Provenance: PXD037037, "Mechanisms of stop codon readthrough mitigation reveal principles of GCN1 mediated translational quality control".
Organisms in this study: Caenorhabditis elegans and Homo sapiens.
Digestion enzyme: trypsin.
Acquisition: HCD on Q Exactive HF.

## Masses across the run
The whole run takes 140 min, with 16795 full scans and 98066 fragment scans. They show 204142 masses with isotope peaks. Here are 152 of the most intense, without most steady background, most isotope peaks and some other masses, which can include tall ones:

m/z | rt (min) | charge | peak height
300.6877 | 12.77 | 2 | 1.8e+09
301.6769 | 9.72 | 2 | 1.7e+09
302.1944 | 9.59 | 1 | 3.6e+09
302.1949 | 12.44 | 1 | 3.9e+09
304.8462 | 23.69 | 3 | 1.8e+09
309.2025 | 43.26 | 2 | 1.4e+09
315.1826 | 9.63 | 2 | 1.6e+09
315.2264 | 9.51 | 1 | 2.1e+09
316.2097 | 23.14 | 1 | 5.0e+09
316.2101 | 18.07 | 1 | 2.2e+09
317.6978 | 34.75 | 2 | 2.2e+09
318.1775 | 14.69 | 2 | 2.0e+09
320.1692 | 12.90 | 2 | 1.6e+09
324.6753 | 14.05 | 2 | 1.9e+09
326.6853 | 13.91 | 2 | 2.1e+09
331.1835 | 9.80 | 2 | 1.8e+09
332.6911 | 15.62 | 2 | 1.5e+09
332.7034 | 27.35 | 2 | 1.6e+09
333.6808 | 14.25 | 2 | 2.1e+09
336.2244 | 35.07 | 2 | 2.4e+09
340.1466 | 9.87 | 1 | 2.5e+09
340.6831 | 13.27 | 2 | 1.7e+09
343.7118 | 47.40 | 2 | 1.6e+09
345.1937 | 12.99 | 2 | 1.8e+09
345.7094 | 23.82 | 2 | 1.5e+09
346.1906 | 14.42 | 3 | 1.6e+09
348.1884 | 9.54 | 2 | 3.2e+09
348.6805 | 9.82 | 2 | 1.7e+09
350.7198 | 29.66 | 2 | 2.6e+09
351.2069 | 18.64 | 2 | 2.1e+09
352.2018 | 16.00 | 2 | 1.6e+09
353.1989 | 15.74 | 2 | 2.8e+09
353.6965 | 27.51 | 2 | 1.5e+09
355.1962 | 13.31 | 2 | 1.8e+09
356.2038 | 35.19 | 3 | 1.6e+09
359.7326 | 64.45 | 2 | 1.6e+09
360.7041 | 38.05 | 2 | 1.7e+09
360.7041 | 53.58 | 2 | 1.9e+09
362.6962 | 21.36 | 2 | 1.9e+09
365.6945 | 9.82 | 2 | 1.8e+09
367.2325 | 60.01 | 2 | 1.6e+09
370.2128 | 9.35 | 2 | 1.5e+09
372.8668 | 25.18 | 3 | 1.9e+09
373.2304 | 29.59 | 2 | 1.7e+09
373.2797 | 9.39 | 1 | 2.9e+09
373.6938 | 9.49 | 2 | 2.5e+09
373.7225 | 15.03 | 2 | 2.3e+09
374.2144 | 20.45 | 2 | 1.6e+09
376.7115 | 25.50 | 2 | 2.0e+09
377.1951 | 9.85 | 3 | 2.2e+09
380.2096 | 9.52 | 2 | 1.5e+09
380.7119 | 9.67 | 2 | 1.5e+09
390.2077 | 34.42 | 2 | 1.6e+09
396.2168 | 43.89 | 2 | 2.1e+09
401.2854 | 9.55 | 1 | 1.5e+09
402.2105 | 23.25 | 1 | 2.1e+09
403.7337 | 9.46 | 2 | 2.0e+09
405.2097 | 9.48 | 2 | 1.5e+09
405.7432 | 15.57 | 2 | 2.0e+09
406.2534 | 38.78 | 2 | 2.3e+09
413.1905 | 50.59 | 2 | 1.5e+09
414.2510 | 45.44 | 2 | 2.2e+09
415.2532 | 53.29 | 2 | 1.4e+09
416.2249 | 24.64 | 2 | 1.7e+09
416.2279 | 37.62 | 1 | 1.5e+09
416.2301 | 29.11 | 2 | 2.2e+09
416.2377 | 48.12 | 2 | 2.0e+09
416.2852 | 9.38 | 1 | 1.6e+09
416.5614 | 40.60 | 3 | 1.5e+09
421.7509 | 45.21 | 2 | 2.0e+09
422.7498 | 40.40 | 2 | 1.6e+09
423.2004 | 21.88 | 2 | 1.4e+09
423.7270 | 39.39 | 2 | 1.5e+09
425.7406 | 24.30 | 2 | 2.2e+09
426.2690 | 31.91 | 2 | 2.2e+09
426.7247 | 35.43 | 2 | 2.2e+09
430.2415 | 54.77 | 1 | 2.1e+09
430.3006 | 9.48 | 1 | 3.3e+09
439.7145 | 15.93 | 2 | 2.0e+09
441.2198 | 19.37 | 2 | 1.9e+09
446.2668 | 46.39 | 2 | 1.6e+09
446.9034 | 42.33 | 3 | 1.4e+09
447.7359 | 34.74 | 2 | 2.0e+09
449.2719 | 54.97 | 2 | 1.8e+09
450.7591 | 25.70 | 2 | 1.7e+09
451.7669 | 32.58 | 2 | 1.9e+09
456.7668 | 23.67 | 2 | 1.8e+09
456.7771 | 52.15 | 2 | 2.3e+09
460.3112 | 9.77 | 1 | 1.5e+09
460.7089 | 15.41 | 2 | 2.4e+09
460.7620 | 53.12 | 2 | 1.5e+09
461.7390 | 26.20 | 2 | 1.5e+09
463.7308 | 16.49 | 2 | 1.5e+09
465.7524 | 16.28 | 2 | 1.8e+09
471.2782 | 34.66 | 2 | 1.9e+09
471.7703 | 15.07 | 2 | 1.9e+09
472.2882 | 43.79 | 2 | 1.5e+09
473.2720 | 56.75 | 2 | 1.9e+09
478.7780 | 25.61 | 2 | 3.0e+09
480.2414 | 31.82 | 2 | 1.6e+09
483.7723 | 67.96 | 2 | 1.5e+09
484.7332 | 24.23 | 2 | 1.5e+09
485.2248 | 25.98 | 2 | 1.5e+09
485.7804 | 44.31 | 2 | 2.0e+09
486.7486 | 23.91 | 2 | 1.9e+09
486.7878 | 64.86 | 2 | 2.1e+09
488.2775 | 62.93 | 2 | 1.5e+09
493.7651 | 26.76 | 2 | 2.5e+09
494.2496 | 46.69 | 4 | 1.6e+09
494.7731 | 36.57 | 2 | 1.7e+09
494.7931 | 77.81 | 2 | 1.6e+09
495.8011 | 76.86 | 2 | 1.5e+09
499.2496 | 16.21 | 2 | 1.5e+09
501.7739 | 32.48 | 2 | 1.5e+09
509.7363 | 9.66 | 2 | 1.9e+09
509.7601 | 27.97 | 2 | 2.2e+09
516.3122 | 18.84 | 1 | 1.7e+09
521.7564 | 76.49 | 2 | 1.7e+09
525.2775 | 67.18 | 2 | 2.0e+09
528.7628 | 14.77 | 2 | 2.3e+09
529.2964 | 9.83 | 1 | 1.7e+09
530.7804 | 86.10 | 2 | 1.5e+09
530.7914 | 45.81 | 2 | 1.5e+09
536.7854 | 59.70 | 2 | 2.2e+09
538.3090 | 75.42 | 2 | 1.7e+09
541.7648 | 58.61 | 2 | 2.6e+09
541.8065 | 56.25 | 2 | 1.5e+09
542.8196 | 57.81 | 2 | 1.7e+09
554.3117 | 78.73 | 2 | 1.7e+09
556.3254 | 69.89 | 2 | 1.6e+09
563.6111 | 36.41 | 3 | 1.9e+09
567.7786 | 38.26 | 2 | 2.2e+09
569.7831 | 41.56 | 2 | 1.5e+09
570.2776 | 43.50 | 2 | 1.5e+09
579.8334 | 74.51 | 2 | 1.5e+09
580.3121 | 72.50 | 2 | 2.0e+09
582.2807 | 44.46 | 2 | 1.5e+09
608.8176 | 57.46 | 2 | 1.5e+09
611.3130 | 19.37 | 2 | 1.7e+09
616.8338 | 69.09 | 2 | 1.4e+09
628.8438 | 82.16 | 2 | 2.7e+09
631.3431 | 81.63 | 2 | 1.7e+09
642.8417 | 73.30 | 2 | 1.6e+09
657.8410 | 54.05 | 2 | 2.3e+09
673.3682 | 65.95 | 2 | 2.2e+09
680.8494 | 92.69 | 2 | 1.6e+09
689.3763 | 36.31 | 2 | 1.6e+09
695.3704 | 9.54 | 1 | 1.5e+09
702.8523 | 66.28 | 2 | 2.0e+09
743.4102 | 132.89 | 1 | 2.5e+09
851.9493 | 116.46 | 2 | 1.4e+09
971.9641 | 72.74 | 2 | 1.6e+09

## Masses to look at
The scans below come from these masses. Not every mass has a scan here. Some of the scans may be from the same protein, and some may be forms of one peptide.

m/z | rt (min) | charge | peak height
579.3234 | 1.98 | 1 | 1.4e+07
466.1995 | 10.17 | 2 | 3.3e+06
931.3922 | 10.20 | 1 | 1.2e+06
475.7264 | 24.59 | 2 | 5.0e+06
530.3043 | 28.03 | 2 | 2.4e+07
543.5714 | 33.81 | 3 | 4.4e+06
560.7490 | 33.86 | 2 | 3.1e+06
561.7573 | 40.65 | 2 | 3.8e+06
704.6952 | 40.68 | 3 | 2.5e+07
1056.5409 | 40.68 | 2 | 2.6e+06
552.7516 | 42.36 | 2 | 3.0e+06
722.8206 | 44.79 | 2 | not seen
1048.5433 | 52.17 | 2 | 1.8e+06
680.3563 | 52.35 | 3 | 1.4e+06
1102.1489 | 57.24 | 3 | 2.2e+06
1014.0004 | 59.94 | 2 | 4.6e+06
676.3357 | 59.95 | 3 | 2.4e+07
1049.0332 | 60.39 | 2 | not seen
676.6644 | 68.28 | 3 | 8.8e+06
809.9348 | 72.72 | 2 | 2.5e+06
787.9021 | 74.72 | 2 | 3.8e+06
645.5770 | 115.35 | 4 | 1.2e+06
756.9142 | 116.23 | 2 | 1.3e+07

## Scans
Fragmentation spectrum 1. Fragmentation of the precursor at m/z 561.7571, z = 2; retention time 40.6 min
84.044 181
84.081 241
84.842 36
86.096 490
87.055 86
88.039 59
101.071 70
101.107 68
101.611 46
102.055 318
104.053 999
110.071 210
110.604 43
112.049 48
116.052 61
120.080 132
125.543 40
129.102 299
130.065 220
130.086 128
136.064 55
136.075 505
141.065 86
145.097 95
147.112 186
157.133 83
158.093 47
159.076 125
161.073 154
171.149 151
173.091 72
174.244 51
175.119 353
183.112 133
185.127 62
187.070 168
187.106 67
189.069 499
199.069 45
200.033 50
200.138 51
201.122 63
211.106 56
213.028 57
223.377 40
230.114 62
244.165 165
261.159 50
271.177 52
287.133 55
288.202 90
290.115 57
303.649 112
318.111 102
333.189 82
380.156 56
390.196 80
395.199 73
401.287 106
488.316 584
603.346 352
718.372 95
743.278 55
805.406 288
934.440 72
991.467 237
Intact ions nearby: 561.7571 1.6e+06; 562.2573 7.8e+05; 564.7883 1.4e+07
Match: MGESDDSILR (0.99)
Source protein: Small ribosomal subunit protein eS21 (RPS21, P63220, Homo sapiens)
Identified fragments: 104.053 [imm(M)], 488.316 [y4], 189.069 [b2], 86.096 [imm(L/I)], 175.119 [y1], 603.346 [y5], 102.055 [imm(E)], 805.406 [y7], 991.467 [y9], 84.044 [imm(E-18)], 187.070 [internal GE], 161.073 [a2], 183.112 [internal SI-18], 159.076 [internal GE-28], 401.287 [y3], 318.111 [b3], 718.372 [y6], 288.202 [y2], 934.440 [y8], 201.122 [internal SI], 88.039 [imm(D)], 290.115 [a3], 271.177 [y2-17], 158.093 [y1-17]

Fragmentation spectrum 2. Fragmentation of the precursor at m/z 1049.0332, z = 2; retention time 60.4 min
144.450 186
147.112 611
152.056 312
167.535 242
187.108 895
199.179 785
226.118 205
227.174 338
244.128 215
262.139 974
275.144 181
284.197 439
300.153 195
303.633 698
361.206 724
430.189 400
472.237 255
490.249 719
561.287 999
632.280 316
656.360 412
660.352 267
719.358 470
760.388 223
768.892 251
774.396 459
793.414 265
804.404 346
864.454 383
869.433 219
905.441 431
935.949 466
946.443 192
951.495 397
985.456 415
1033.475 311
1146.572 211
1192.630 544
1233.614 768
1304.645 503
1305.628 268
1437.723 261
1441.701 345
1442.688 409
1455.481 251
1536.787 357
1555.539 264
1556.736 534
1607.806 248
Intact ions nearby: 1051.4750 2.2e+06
Match: IIGAK[Carboxymethyl]DHASIQMNVAEVDK (0.75)
Source protein: Small ribosomal subunit protein eS21 (RPS21, P63220, Homo sapiens), if the peptide is right
Identified fragments: 561.287 [y5], 262.139 [y2], 199.179 [a2], 1233.614 [y11], 361.206 [y3], 490.249 [y4], 147.112 [y1], 1192.630 [b11], 1556.736 [y14], 1304.645 [y12], 719.358 [b13^2], 935.949 [y17^2], 774.396 [y7], 284.197 [b3], 905.441 [y8], 656.360 [b6], 430.189 [internal GAK[Carboxymethyl]D], 951.495 [b9], 864.454 [b8], 1536.787 [b14], 804.404 [b15^2], 1441.701 [y13], 227.174 [b2], 660.352 [y6], 793.414 [b7], 1437.723 [b13], 472.237 [y4-18], 768.892 [b14^2], 1607.806 [b15], 760.388 [b14-17^2], 244.128 [y2-18], 1146.572 [y10], 300.153 [internal VAE]

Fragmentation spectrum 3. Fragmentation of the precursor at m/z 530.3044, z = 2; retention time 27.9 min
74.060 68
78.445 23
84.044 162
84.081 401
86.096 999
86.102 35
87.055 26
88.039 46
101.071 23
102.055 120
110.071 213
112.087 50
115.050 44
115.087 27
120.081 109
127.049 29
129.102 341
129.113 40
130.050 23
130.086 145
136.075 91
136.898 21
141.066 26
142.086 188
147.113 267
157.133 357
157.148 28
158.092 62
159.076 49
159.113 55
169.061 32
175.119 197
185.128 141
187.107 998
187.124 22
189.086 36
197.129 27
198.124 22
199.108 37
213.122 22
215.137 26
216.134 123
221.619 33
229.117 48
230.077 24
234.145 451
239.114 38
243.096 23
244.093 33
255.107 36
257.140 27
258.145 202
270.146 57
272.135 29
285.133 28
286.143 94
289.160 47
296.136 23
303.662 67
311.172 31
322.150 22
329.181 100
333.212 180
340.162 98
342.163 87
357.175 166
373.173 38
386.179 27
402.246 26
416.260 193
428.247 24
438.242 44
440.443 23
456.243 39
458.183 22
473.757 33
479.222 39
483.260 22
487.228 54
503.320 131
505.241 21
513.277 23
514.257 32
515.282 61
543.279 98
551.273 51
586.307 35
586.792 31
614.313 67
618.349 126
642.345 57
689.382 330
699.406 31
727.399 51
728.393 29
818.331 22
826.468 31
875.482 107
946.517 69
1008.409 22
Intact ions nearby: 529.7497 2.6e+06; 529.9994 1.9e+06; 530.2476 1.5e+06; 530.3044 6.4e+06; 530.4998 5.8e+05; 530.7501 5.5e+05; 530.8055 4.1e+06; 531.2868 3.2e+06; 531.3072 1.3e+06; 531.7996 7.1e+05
Match: LAK[Carboxymethyl]ADGIVSK (0.75)
Source protein: Small ribosomal subunit protein eS21 (RPS21, P63220, Homo sapiens), if the peptide is right
Identified fragments: 86.096 [imm(L/I)], 234.145 [y2], 84.081 [imm(K-17)], 157.133 [a2], 129.102 [y1-18], 689.382 [y7], 147.113 [y1], 333.212 [y3], 357.175 [internal ADGI], 130.086 [y1-17], 185.128 [b2], 503.320 [y5], 618.349 [y6], 216.134 [y2-18], 875.482 [y8], 329.181 [internal AK[Carboxymethyl]A], 946.517 [y9], 614.313 [b6], 270.146 [b5-18^2], 727.399 [b7], 88.039 [imm(D)], 438.242 [y8^2], 373.173 [internal K[Carboxymethyl]AD], 244.093 [internal ADG], 826.468 [b8], 699.406 [a7]

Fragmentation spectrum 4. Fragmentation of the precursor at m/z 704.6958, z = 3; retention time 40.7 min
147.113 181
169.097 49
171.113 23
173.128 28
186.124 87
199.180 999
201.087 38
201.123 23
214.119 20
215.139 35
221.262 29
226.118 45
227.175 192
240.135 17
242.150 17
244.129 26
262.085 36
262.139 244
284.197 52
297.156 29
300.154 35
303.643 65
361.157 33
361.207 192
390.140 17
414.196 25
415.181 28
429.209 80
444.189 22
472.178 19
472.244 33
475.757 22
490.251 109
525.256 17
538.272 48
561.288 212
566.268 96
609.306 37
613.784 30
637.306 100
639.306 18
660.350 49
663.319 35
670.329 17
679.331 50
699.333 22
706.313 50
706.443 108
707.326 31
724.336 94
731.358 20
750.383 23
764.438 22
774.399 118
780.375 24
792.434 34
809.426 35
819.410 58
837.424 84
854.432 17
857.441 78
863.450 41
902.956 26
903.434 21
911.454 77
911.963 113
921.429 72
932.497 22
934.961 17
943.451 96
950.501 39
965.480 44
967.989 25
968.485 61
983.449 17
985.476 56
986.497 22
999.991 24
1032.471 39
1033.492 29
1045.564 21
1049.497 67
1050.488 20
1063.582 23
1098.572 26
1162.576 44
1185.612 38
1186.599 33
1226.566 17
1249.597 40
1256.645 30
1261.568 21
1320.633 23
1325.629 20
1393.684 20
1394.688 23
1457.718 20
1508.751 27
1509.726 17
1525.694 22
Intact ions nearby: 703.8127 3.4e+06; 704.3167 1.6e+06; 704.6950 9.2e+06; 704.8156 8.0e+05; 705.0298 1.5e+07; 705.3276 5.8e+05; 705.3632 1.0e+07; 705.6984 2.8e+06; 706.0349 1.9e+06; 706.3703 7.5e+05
Match: IIGAK[Carbamidomethyl]DHASIQM[Oxidation]NVAEVDK (0.60); or IIGAKDH[Carbamidomethyl]ASIQM[Oxidation]NVAEVDK (0.10)
Source protein: Small ribosomal subunit protein eS21 (RPS21, P63220, Homo sapiens), if the peptide is right
Identified fragments (best match): 199.180 [a2], 262.139 [y2], 561.288 [y5], 227.175 [b2], 361.207 [y3], 147.113 [y1], 774.399 [y7], 911.963 [y17-64^2 iso1], 490.251 [y4], 943.451 [y17^2], 186.124 [internal NV-28], 429.209 [internal GAK[Carbamidomethyl]D], 911.454 [y17-64^2], 921.429 [y8], 1049.497 [y9], 284.197 [b3], 660.350 [y6], 1162.576 [y10], 1249.597 [y11], 950.501 [b9], 1032.471 [y9-17], 201.087 [internal AE], 1185.612 [y11-64], 262.085 [internal M[Oxidation]N], 300.154 [internal VAE], 792.434 [b7], 472.244 [y4-18], 1256.645 [y12-64], 173.128 [internal SI-28], 415.181 [internal AEVD], 1098.572 [y10-64], 244.129 [y2-18], 414.196 [internal NVAE], 999.991 [y18^2], 1063.582 [b10], 201.123 [internal SI], 171.113 [internal IG], 1320.633 [y12], 932.497 [b9-18], 475.757 [b9^2], 764.438 [a7], 1045.564 [b10-18], 903.434 [y8-18], 214.119 [internal NV], 1457.718 [y13], 242.150 [internal IQ], 390.140 [internal QM[Oxidation]N], 525.256 [y9^2], 934.961 [y17-17^2]

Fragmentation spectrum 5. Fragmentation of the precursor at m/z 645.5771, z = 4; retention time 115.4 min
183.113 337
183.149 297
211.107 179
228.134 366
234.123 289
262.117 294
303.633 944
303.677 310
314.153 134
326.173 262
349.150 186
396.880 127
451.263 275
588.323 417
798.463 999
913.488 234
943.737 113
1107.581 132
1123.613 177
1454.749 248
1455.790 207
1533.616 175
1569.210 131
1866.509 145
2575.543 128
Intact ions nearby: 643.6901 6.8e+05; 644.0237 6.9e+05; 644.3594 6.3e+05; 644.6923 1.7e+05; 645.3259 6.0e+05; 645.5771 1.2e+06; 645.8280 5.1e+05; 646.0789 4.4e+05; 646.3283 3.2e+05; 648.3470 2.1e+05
Match: INFNSFYTHPSFPLDPLHYIR isolated at M+1 (0.90)
Source protein: Histone-lysine N-methyltransferase ASH1L (ASH1L, Q9NR48, Homo sapiens)
Identified fragments: 798.463 [y6], 588.323 [y4], 228.134 [b2], 451.263 [y3], 326.173 [internal PLD], 913.488 [y7], 349.150 [internal FNS], 211.107 [b2-17], 1123.613 [y9]

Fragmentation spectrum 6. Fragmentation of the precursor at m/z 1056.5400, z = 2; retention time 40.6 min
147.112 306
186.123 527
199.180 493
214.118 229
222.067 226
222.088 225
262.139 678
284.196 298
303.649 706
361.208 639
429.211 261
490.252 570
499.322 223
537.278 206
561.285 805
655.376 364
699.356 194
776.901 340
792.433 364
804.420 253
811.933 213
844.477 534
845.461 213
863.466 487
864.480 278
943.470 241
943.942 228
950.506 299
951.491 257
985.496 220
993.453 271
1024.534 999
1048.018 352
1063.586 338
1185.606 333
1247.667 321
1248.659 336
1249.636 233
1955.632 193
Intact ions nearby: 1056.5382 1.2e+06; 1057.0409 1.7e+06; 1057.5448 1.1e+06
Match: IIGAK[Carbamidomethyl]DHASIQM[Oxidation]NVAEVDK (0.65); or [Carbamidomethyl]-IIGAKDHASIQM[Oxidation]NVAEVDK (0.05)
Source protein: Small ribosomal subunit protein eS21 (RPS21, P63220, Homo sapiens), if the peptide is right
Identified fragments (best match): 1024.534 [precursor-64^2], 561.285 [y5], 262.139 [y2], 361.208 [y3], 490.252 [y4], 186.123 [internal NV-28], 199.180 [a2], 863.466 [b8], 792.433 [b7], 655.376 [b6], 1048.018 [precursor-17^2], 1063.586 [b10], 1185.606 [y11-64], 147.112 [y1], 950.506 [b9], 284.196 [b3], 429.211 [internal GAK[Carbamidomethyl]D], 214.118 [internal NV], 985.496 [y9-64], 845.461 [b8-18]

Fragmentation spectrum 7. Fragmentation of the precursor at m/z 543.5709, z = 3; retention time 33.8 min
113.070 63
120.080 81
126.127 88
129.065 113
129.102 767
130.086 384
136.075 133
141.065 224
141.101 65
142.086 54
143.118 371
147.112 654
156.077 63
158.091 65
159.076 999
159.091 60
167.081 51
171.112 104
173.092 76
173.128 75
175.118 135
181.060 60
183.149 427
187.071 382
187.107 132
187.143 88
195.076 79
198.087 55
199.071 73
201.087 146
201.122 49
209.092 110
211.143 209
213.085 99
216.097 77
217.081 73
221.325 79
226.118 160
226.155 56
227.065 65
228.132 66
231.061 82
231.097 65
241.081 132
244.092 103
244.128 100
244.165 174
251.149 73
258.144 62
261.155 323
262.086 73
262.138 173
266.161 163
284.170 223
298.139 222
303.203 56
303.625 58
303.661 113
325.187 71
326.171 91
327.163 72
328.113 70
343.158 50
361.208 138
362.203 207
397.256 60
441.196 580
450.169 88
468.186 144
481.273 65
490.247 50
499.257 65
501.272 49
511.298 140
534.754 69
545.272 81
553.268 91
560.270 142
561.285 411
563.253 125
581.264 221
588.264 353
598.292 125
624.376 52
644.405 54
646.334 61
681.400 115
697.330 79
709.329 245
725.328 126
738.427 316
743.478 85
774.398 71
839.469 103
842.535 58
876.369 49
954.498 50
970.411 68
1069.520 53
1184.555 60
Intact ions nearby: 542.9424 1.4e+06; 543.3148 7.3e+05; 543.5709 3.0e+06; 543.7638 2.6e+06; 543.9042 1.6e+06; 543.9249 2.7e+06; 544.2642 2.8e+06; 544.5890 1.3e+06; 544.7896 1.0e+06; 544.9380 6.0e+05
Match: DAEEDDDTGGINLHK (0.99)
Source protein: Probable ATP-dependent RNA helicase DDX10 (DDX10, Q13206, Homo sapiens)
Identified fragments: 159.076 [a2], 129.102 [y1-18], 147.112 [y1], 130.086 [y1-17], 187.071 [b2], 738.427 [y7], 284.170 [y2], 266.161 [y2-18], 511.298 [y4], 361.208 [y7-17^2], 681.400 [y6], 839.469 [y8], 216.097 [internal TGG], 228.132 [internal GGI], 1184.555 [y11], 397.256 [y3], 198.087 [internal TGG-18], 1069.520 [y10], 624.376 [y5], 954.498 [y9]

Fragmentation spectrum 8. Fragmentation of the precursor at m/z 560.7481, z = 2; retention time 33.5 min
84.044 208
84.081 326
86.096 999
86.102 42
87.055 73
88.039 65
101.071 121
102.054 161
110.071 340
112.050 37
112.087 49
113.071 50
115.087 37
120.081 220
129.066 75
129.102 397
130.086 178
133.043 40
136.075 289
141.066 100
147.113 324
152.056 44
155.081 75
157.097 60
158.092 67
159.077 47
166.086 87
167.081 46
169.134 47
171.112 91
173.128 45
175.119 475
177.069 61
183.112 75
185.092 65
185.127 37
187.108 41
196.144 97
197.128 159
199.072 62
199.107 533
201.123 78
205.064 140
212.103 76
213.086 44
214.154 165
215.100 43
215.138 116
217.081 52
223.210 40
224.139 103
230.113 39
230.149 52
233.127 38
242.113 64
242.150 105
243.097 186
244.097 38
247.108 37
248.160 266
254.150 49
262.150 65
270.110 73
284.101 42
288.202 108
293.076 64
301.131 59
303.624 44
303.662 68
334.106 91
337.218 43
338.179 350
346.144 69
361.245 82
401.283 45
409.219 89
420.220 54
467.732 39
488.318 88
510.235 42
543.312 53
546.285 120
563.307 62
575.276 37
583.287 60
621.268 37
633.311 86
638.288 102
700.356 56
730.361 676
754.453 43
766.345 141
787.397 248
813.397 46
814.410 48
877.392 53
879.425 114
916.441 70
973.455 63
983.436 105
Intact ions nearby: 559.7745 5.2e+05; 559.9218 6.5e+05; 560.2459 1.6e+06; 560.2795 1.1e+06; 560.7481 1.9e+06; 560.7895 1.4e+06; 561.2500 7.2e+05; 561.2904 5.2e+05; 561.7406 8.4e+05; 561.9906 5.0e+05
Match: M[Oxidation]GESD[Dehydrated]DSILR (0.45); or M[Oxidation]GESDD[Dehydrated]SILR (0.45)
Source protein: Small ribosomal subunit protein eS21 (RPS21, P63220, Homo sapiens)
Identified fragments (best match): 86.096 [imm(L/I)], 175.119 [y1], 787.397 [y7], 84.044 [imm(E-18)], 102.054 [imm(E)], 205.064 [b2], 288.202 [y2], 141.066 [b2-64], 334.106 [b3], 488.318 [y4], 270.110 [b3-64], 916.441 [y8], 158.092 [y1-17], 88.039 [imm(D)], 973.455 [y9], 177.069 [a2], 700.356 [y6], 112.087 [imm(R-17)], 401.283 [y3]

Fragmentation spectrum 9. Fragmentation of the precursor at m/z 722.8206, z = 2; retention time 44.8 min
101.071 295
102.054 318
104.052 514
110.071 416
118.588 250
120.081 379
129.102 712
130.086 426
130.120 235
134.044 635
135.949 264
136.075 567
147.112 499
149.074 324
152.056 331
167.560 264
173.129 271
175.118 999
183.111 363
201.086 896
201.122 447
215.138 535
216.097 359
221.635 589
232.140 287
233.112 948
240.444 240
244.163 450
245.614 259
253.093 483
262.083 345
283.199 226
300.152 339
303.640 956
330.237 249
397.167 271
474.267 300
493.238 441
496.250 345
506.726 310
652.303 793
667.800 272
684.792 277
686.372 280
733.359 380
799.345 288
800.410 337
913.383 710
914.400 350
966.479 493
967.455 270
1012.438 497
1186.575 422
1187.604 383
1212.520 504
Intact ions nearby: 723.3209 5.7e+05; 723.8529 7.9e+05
Match: DHASIQM[Oxidation]NVAEVD (0.99)
Source protein: Small ribosomal subunit protein eS21 (RPS21, P63220, Homo sapiens)
Identified fragments: 233.112 [y2], 652.303 [b6], 913.383 [b8], 134.044 [y1], 104.052 [imm(M)], 1212.520 [b11], 1012.438 [b9], 253.093 [b2], 110.071 [imm(H)], 300.152 [internal VAE], 102.054 [imm(E)], 506.726 [b9^2], 101.071 [imm(Q)], 799.345 [b7]

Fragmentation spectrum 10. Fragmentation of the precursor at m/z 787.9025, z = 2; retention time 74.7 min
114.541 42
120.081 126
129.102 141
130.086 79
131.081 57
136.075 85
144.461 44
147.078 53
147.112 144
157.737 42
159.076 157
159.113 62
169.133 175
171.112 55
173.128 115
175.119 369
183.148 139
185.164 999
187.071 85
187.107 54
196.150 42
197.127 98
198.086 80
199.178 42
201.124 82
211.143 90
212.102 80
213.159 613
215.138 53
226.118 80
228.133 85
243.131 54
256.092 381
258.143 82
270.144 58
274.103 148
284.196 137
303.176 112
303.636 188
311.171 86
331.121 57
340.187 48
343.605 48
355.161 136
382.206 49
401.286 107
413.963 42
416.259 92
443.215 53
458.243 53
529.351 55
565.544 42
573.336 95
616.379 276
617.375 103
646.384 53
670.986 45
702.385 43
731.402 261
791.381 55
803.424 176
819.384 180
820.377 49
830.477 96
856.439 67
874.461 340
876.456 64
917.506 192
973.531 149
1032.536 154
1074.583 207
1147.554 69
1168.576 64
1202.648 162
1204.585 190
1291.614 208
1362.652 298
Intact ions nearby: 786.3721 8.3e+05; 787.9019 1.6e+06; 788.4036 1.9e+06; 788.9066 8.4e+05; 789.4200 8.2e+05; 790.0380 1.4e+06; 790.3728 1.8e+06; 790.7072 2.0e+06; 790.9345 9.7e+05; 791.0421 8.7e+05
Match: LVASGDDSVDSLLQR (0.99)
Source protein: Histone-lysine N-methyltransferase ASH1L (ASH1L, Q9NR48, Homo sapiens)
Identified fragments: 185.164 [a2], 213.159 [b2], 175.119 [y1], 1362.652 [y13], 616.379 [y5], 731.402 [y6], 1291.614 [y12], 917.506 [y8], 1204.585 [y11], 159.076 [internal AS], 1032.536 [y9], 284.196 [b3], 173.128 [internal SL-28], 303.176 [y2], 830.477 [y7], 416.259 [y3], 201.124 [internal SL], 258.143 [internal VAS], 1147.554 [y10], 159.113 [internal SV-28], 131.081 [internal AS-28], 529.351 [y4], 171.112 [internal VA], 187.107 [internal SV]

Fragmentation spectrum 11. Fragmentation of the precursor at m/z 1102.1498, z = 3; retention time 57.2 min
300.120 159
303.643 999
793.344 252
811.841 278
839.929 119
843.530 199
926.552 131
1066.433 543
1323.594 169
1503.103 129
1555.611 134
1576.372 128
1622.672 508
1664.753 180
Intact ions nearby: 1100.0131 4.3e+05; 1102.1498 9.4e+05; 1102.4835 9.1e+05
Match: EATPSPISESHSDETIPSDSGIGTDNNSTSDR isolated at M+1 (0.60)
Source protein: Histone-lysine N-methyltransferase ASH1L (ASH1L, Q9NR48, Homo sapiens), if the peptide is right
Identified fragments: 1066.433 [y10], 1622.672 [y16], 811.841 [y16^2], 793.344 [y7], 1323.594 [y13]

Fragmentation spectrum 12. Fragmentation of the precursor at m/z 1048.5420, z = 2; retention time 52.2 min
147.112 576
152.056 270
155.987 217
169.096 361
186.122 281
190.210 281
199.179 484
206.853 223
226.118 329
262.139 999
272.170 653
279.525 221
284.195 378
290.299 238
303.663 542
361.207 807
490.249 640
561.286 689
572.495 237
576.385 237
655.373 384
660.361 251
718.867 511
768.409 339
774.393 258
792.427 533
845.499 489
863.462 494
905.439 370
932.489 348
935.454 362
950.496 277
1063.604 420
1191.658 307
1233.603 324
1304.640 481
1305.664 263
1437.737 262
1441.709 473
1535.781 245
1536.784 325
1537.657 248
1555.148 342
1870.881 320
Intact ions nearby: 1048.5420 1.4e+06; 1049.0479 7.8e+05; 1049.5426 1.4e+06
Match: IIGAK[Carbamidomethyl]DHASIQMNVAEVDK (0.70)
Source protein: Small ribosomal subunit protein eS21 (RPS21, P63220, Homo sapiens), if the peptide is right
Identified fragments: 262.139 [y2], 361.207 [y3], 561.286 [y5], 490.249 [y4], 147.112 [y1], 792.427 [b7], 718.867 [b13^2], 863.462 [b8], 199.179 [a2], 1304.640 [y12], 1441.709 [y13], 1063.604 [b10], 655.373 [b6], 284.195 [b3], 905.439 [y8], 935.454 [y17^2], 932.489 [b9-18], 768.409 [b14^2], 1536.784 [b14 iso1], 1233.603 [y11], 1191.658 [b11], 950.496 [b9], 1305.664 [b12-17], 774.393 [y7], 660.361 [y6], 1535.781 [b14]

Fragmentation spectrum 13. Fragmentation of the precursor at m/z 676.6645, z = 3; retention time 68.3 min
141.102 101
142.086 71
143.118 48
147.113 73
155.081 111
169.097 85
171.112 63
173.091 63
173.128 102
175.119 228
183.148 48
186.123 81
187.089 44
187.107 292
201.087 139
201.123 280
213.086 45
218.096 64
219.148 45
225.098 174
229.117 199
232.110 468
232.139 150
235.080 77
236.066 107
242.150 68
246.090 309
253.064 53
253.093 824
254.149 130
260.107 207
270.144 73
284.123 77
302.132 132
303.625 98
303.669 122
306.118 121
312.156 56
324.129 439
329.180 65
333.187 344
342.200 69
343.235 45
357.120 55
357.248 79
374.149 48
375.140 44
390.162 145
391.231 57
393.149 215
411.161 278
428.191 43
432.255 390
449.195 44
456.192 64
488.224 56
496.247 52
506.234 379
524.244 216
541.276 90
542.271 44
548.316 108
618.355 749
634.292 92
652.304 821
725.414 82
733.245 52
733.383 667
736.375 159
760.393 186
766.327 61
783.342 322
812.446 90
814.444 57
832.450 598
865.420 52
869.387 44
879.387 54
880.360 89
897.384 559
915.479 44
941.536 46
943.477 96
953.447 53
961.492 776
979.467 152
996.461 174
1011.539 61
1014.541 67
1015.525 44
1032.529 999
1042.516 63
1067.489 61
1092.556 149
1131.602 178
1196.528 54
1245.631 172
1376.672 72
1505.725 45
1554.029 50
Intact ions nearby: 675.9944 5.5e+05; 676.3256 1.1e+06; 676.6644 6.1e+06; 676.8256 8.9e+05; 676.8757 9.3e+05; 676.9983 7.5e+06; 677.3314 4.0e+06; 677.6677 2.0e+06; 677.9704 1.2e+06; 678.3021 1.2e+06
Match: DHASIQMNVAEVDK[Carboxymethyl]VTGR (0.75)
Source protein: Small ribosomal subunit protein eS21 (RPS21, P63220, Homo sapiens), if the peptide is right
Identified fragments: 1032.529 [y9], 253.093 [b2], 652.304 [b6], 961.492 [y8], 618.355 [y5], 733.383 [y6], 832.450 [y7], 897.384 [b8], 232.110 [internal QM-28], 324.129 [b3], 432.255 [y4], 506.234 [b5-18], 333.187 [y3], 783.342 [b7], 246.090 [internal MN], 201.123 [internal SI], 411.161 [b4], 175.119 [y1], 524.244 [b5], 393.149 [b4-18], 260.107 [internal QM], 229.117 [internal EV], 1131.602 [y10], 996.461 [b9], 225.098 [a2], 1245.631 [y11], 232.139 [y2], 201.087 [internal AE], 302.132 [internal DK[Carboxymethyl]], 306.118 [b3-18], 173.128 [internal SI-28], 943.477 [y8-18], 634.292 [b6-18], 880.360 [b8-17], 235.080 [b2-18], 1376.672 [y12], 242.150 [internal IQ], 329.180 [internal SIQ], 218.096 [internal MN-28], 173.091 [internal AE-28], 171.112 [internal VA], 1067.489 [b10], 814.444 [y7-18], 1196.528 [b11], 496.247 [a5], 143.118 [internal VA-28], 374.149 [internal QMN], 449.195 [b8^2], 869.387 [a8]

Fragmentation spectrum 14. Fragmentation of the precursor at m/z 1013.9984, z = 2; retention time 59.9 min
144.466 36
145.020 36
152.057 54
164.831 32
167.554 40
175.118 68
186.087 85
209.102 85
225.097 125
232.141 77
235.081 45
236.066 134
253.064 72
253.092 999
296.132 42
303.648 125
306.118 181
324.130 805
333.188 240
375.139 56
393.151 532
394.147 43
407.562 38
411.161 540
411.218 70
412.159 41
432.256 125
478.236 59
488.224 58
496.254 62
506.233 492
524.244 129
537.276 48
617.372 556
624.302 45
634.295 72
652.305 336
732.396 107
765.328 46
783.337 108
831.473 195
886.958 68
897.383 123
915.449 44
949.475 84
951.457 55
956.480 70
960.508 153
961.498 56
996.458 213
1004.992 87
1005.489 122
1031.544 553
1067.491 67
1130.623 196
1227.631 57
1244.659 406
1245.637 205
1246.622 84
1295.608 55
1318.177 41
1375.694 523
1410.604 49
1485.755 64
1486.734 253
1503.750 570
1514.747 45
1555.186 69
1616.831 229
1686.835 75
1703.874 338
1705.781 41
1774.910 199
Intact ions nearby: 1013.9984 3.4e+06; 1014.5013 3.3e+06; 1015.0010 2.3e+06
Match: DHASIQMNVAEVDK[Carbamidomethyl]VTGR (0.90)
Source protein: Small ribosomal subunit protein eS21 (RPS21, P63220, Homo sapiens)
Identified fragments: 253.092 [b2], 324.130 [b3], 1503.750 [y13], 617.372 [y5], 1031.544 [y9], 411.161 [b4], 393.151 [b4-18], 1375.694 [y12], 506.233 [b5-18], 1244.659 [y11], 1703.874 [y15], 652.305 [b6], 1486.734 [y13-17], 333.188 [y3], 1616.831 [y14], 996.458 [b9], 1774.910 [y16], 1130.623 [y10], 831.473 [y7], 306.118 [b3-18], 960.508 [y8], 524.244 [b5], 225.097 [a2], 432.256 [y4], 897.383 [b8], 1005.489 [precursor-17^2], 783.337 [b7], 732.396 [y6], 1004.992 [precursor-18^2], 209.102 [internal HA], 232.141 [y2], 1686.835 [y15-17], 634.295 [b6-18], 956.480 [y17^2], 175.118 [y1], 1067.491 [b10], 1485.755 [y13-18], 1227.631 [y11-17], 1295.608 [b12], 765.328 [b7-18], 235.081 [b2-18], 296.132 [a3]

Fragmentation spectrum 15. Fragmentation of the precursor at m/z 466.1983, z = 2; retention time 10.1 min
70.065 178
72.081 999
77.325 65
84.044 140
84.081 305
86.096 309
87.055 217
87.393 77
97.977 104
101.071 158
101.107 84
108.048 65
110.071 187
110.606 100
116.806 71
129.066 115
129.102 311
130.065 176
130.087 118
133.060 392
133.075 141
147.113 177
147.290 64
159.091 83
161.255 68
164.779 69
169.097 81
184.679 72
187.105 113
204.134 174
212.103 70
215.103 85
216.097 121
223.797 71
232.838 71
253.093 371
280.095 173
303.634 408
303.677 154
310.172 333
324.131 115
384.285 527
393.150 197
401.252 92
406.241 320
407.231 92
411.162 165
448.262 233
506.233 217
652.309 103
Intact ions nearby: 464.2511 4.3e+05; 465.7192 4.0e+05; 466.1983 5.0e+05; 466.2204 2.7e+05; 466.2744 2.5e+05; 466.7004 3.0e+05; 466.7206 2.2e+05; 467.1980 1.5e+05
Compared with scan 14, this peptide measures about 1095.60 Da lighter. Recurring here: scan 14's b2, b3, b4 and b6. Shifted by that mass: scan 14's y12 to 280.095 (y2 here).
Match: DHASIQM[Oxidation]N (0.99)
Source protein: Small ribosomal subunit protein eS21 (RPS21, P63220, Homo sapiens)
Identified fragments: 133.060 [y1], 253.093 [b2], 86.096 [imm(L/I)], 506.233 [b5-18], 87.055 [imm(N)], 393.150 [b4-18], 110.071 [imm(H)], 280.095 [y2], 411.162 [b4], 101.071 [imm(Q)], 84.044 [imm(Q-17)], 216.097 [y2-64], 324.131 [b3], 652.309 [b6]

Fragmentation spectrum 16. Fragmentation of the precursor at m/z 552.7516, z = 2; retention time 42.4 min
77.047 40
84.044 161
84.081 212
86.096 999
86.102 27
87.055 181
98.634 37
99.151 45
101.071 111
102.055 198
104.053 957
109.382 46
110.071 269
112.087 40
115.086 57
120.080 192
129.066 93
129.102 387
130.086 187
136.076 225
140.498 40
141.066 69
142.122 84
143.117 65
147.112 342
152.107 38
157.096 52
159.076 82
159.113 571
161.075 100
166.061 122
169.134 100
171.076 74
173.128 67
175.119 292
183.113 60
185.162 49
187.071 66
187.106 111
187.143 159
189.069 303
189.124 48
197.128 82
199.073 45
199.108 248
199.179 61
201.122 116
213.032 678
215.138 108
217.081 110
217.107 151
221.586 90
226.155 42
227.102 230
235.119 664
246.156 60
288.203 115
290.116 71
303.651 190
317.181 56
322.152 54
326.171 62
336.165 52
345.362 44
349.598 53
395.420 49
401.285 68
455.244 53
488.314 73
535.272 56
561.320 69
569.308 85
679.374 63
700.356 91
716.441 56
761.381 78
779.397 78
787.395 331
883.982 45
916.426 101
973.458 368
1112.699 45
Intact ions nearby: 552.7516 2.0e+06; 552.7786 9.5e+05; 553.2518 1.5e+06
Match: MGESD[Dehydrated]DSILR (0.45); or MGESDD[Dehydrated]SILR (0.45)
Source protein: Small ribosomal subunit protein eS21 (RPS21, P63220, Homo sapiens)
Identified fragments (best match): 86.096 [imm(L/I)], 104.053 [imm(M)], 973.458 [y9], 787.395 [y7], 189.069 [b2], 175.119 [y1], 102.055 [imm(E)], 84.044 [imm(E-18)], 288.203 [y2], 916.426 [y8], 161.075 [a2], 700.356 [y6], 488.314 [y4], 290.116 [a3], 401.285 [y3], 112.087 [imm(R-17)]

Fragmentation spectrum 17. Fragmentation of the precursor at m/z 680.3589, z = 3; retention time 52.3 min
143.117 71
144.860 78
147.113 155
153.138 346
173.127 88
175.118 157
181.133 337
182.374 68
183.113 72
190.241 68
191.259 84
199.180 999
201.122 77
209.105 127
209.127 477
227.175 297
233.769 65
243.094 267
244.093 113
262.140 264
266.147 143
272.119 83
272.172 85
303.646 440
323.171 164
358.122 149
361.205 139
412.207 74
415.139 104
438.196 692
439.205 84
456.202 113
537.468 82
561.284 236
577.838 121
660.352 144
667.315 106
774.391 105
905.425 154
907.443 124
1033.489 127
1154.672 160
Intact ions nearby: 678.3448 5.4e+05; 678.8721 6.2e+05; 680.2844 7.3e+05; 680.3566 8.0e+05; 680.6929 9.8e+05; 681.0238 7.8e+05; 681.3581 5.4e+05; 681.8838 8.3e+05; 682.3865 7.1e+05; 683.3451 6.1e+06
Match: IIGAKDHASIQMNVAEVDK (0.99)
Source protein: Small ribosomal subunit protein eS21 (RPS21, P63220, Homo sapiens)
Identified fragments: 199.180 [a2], 227.175 [b2], 262.140 [y2], 561.284 [y5], 147.113 [y1], 905.425 [y8], 660.352 [y6], 361.205 [y3], 1033.489 [y9], 774.391 [y7]

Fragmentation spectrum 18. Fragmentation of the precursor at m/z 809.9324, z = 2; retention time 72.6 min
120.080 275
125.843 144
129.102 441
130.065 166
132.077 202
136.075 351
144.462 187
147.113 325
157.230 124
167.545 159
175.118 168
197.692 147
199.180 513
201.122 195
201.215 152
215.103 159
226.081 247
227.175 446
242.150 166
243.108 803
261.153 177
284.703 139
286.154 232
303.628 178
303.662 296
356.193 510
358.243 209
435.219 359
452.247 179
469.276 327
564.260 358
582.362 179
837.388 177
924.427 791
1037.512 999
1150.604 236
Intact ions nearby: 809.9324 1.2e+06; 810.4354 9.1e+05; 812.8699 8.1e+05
Match: LLNQILSSSVESSNK (0.99)
Source protein: Histone-lysine N-methyltransferase ASH1L (ASH1L, Q9NR48, Homo sapiens)
Identified fragments: 1037.512 [y10], 243.108 [internal NQ], 924.427 [y9], 199.180 [a2], 356.193 [internal LNQ], 227.175 [b2], 129.102 [y1-18], 435.219 [y4], 564.260 [y5], 469.276 [b4], 147.113 [y1], 1150.604 [y11], 201.122 [internal LS], 582.362 [b5], 452.247 [b4-17], 837.388 [y8], 261.153 [y2], 242.150 [internal QI]

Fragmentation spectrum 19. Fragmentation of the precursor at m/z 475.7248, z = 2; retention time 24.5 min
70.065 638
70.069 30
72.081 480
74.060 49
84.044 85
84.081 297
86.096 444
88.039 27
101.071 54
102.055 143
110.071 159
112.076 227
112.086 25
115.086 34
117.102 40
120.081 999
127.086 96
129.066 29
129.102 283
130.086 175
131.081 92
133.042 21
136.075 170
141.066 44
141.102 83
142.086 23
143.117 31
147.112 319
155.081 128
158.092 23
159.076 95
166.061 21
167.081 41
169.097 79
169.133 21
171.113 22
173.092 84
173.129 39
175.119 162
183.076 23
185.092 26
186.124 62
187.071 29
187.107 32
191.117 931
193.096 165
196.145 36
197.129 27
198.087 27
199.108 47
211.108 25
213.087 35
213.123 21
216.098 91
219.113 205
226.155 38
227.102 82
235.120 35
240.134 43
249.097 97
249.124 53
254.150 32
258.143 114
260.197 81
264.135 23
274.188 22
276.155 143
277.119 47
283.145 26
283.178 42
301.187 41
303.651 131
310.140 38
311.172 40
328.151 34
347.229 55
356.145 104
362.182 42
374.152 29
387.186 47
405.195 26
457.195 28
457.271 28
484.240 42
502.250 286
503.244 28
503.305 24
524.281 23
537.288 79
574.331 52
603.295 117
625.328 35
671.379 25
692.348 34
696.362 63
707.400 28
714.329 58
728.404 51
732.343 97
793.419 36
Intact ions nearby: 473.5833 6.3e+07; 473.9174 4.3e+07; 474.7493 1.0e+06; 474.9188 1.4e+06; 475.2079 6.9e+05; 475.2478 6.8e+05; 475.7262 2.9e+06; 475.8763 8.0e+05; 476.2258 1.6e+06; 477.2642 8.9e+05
Match: AFETPEEK (0.99)
Source protein: Splicing factor Cactin (CACTIN, Q8WUQ7, Homo sapiens)
Identified fragments: 120.081 [imm(F)], 191.117 [a2], 70.065 [imm(P)], 147.112 [y1], 84.081 [imm(K-17)], 502.250 [y4], 129.102 [y1-18], 219.113 [b2], 130.086 [y1-17], 102.055 [imm(E)], 276.155 [y2], 603.295 [y5], 258.143 [y2-18], 356.145 [internal PEE], 732.343 [y6], 84.044 [imm(E-18)], 227.102 [internal PE], 714.329 [y6-18], 249.124 [internal FE-28], 74.060 [imm(T)], 199.108 [internal TP], 277.119 [internal FE], 387.186 [y3-18], 484.240 [y4-18], 310.140 [internal ETP-18], 328.151 [internal ETP], 457.195 [internal ETPE], 405.195 [y3], 171.113 [internal TP-28]

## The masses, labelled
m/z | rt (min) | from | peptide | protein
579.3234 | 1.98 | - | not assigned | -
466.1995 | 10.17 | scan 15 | DHASIQM[Oxidation]N | RPS21
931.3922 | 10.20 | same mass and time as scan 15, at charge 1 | DHASIQM[Oxidation]N | RPS21
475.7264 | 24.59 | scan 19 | AFETPEEK | CACTIN
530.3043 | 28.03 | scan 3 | LAK[Carboxymethyl]ADGIVSK (uncertain) | RPS21, if the peptide is right
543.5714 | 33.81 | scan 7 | DAEEDDDTGGINLHK | DDX10
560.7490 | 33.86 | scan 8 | M[Oxidation]GESD[Dehydrated]DSILR (site uncertain) | RPS21
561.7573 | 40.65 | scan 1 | MGESDDSILR | RPS21
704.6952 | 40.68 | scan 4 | IIGAK[Carbamidomethyl]DHASIQM[Oxidation]NVAEVDK (uncertain) | RPS21, if the peptide is right
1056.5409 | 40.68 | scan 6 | IIGAK[Carbamidomethyl]DHASIQM[Oxidation]NVAEVDK (uncertain) | RPS21, if the peptide is right
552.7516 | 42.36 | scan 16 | MGESD[Dehydrated]DSILR (site uncertain) | RPS21
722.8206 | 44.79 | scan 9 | DHASIQM[Oxidation]NVAEVD | RPS21
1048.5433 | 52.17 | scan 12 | IIGAK[Carbamidomethyl]DHASIQMNVAEVDK (uncertain) | RPS21, if the peptide is right
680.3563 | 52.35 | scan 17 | IIGAKDHASIQMNVAEVDK | RPS21
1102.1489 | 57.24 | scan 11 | EATPSPISESHSDETIPSDSGIGTDNNSTSDR isolated at M+1 (uncertain) | ASH1L, if the peptide is right
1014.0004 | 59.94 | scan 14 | DHASIQMNVAEVDK[Carbamidomethyl]VTGR | RPS21
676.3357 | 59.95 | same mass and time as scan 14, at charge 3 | DHASIQMNVAEVDK[Carbamidomethyl]VTGR | RPS21
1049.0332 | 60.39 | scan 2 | IIGAK[Carboxymethyl]DHASIQMNVAEVDK (uncertain) | RPS21, if the peptide is right
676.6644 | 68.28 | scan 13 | DHASIQMNVAEVDK[Carboxymethyl]VTGR (uncertain) | RPS21, if the peptide is right
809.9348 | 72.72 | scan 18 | LLNQILSSSVESSNK | ASH1L
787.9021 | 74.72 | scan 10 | LVASGDDSVDSLLQR | ASH1L
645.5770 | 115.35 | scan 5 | INFNSFYTHPSFPLDPLHYIR isolated at M+1 | ASH1L
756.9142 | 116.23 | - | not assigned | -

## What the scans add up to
- Scans 1, 8, 9, 14, 15, 16 and 17: 5 peptides of Small ribosomal subunit protein eS21 (RPS21, P63220, Homo sapiens). These scans cover residues 23-45 and 62-71 of its 83 residues. Scans 2, 3, 4, 6, 12 and 13 may belong here too.
- Scans 5, 10 and 18: 3 peptides of Histone-lysine N-methyltransferase ASH1L (ASH1L, Q9NR48, Homo sapiens). These scans cover residues 997-1011, 1322-1342 and 1706-1720 of its 2969 residues. Scan 11 may belong here too.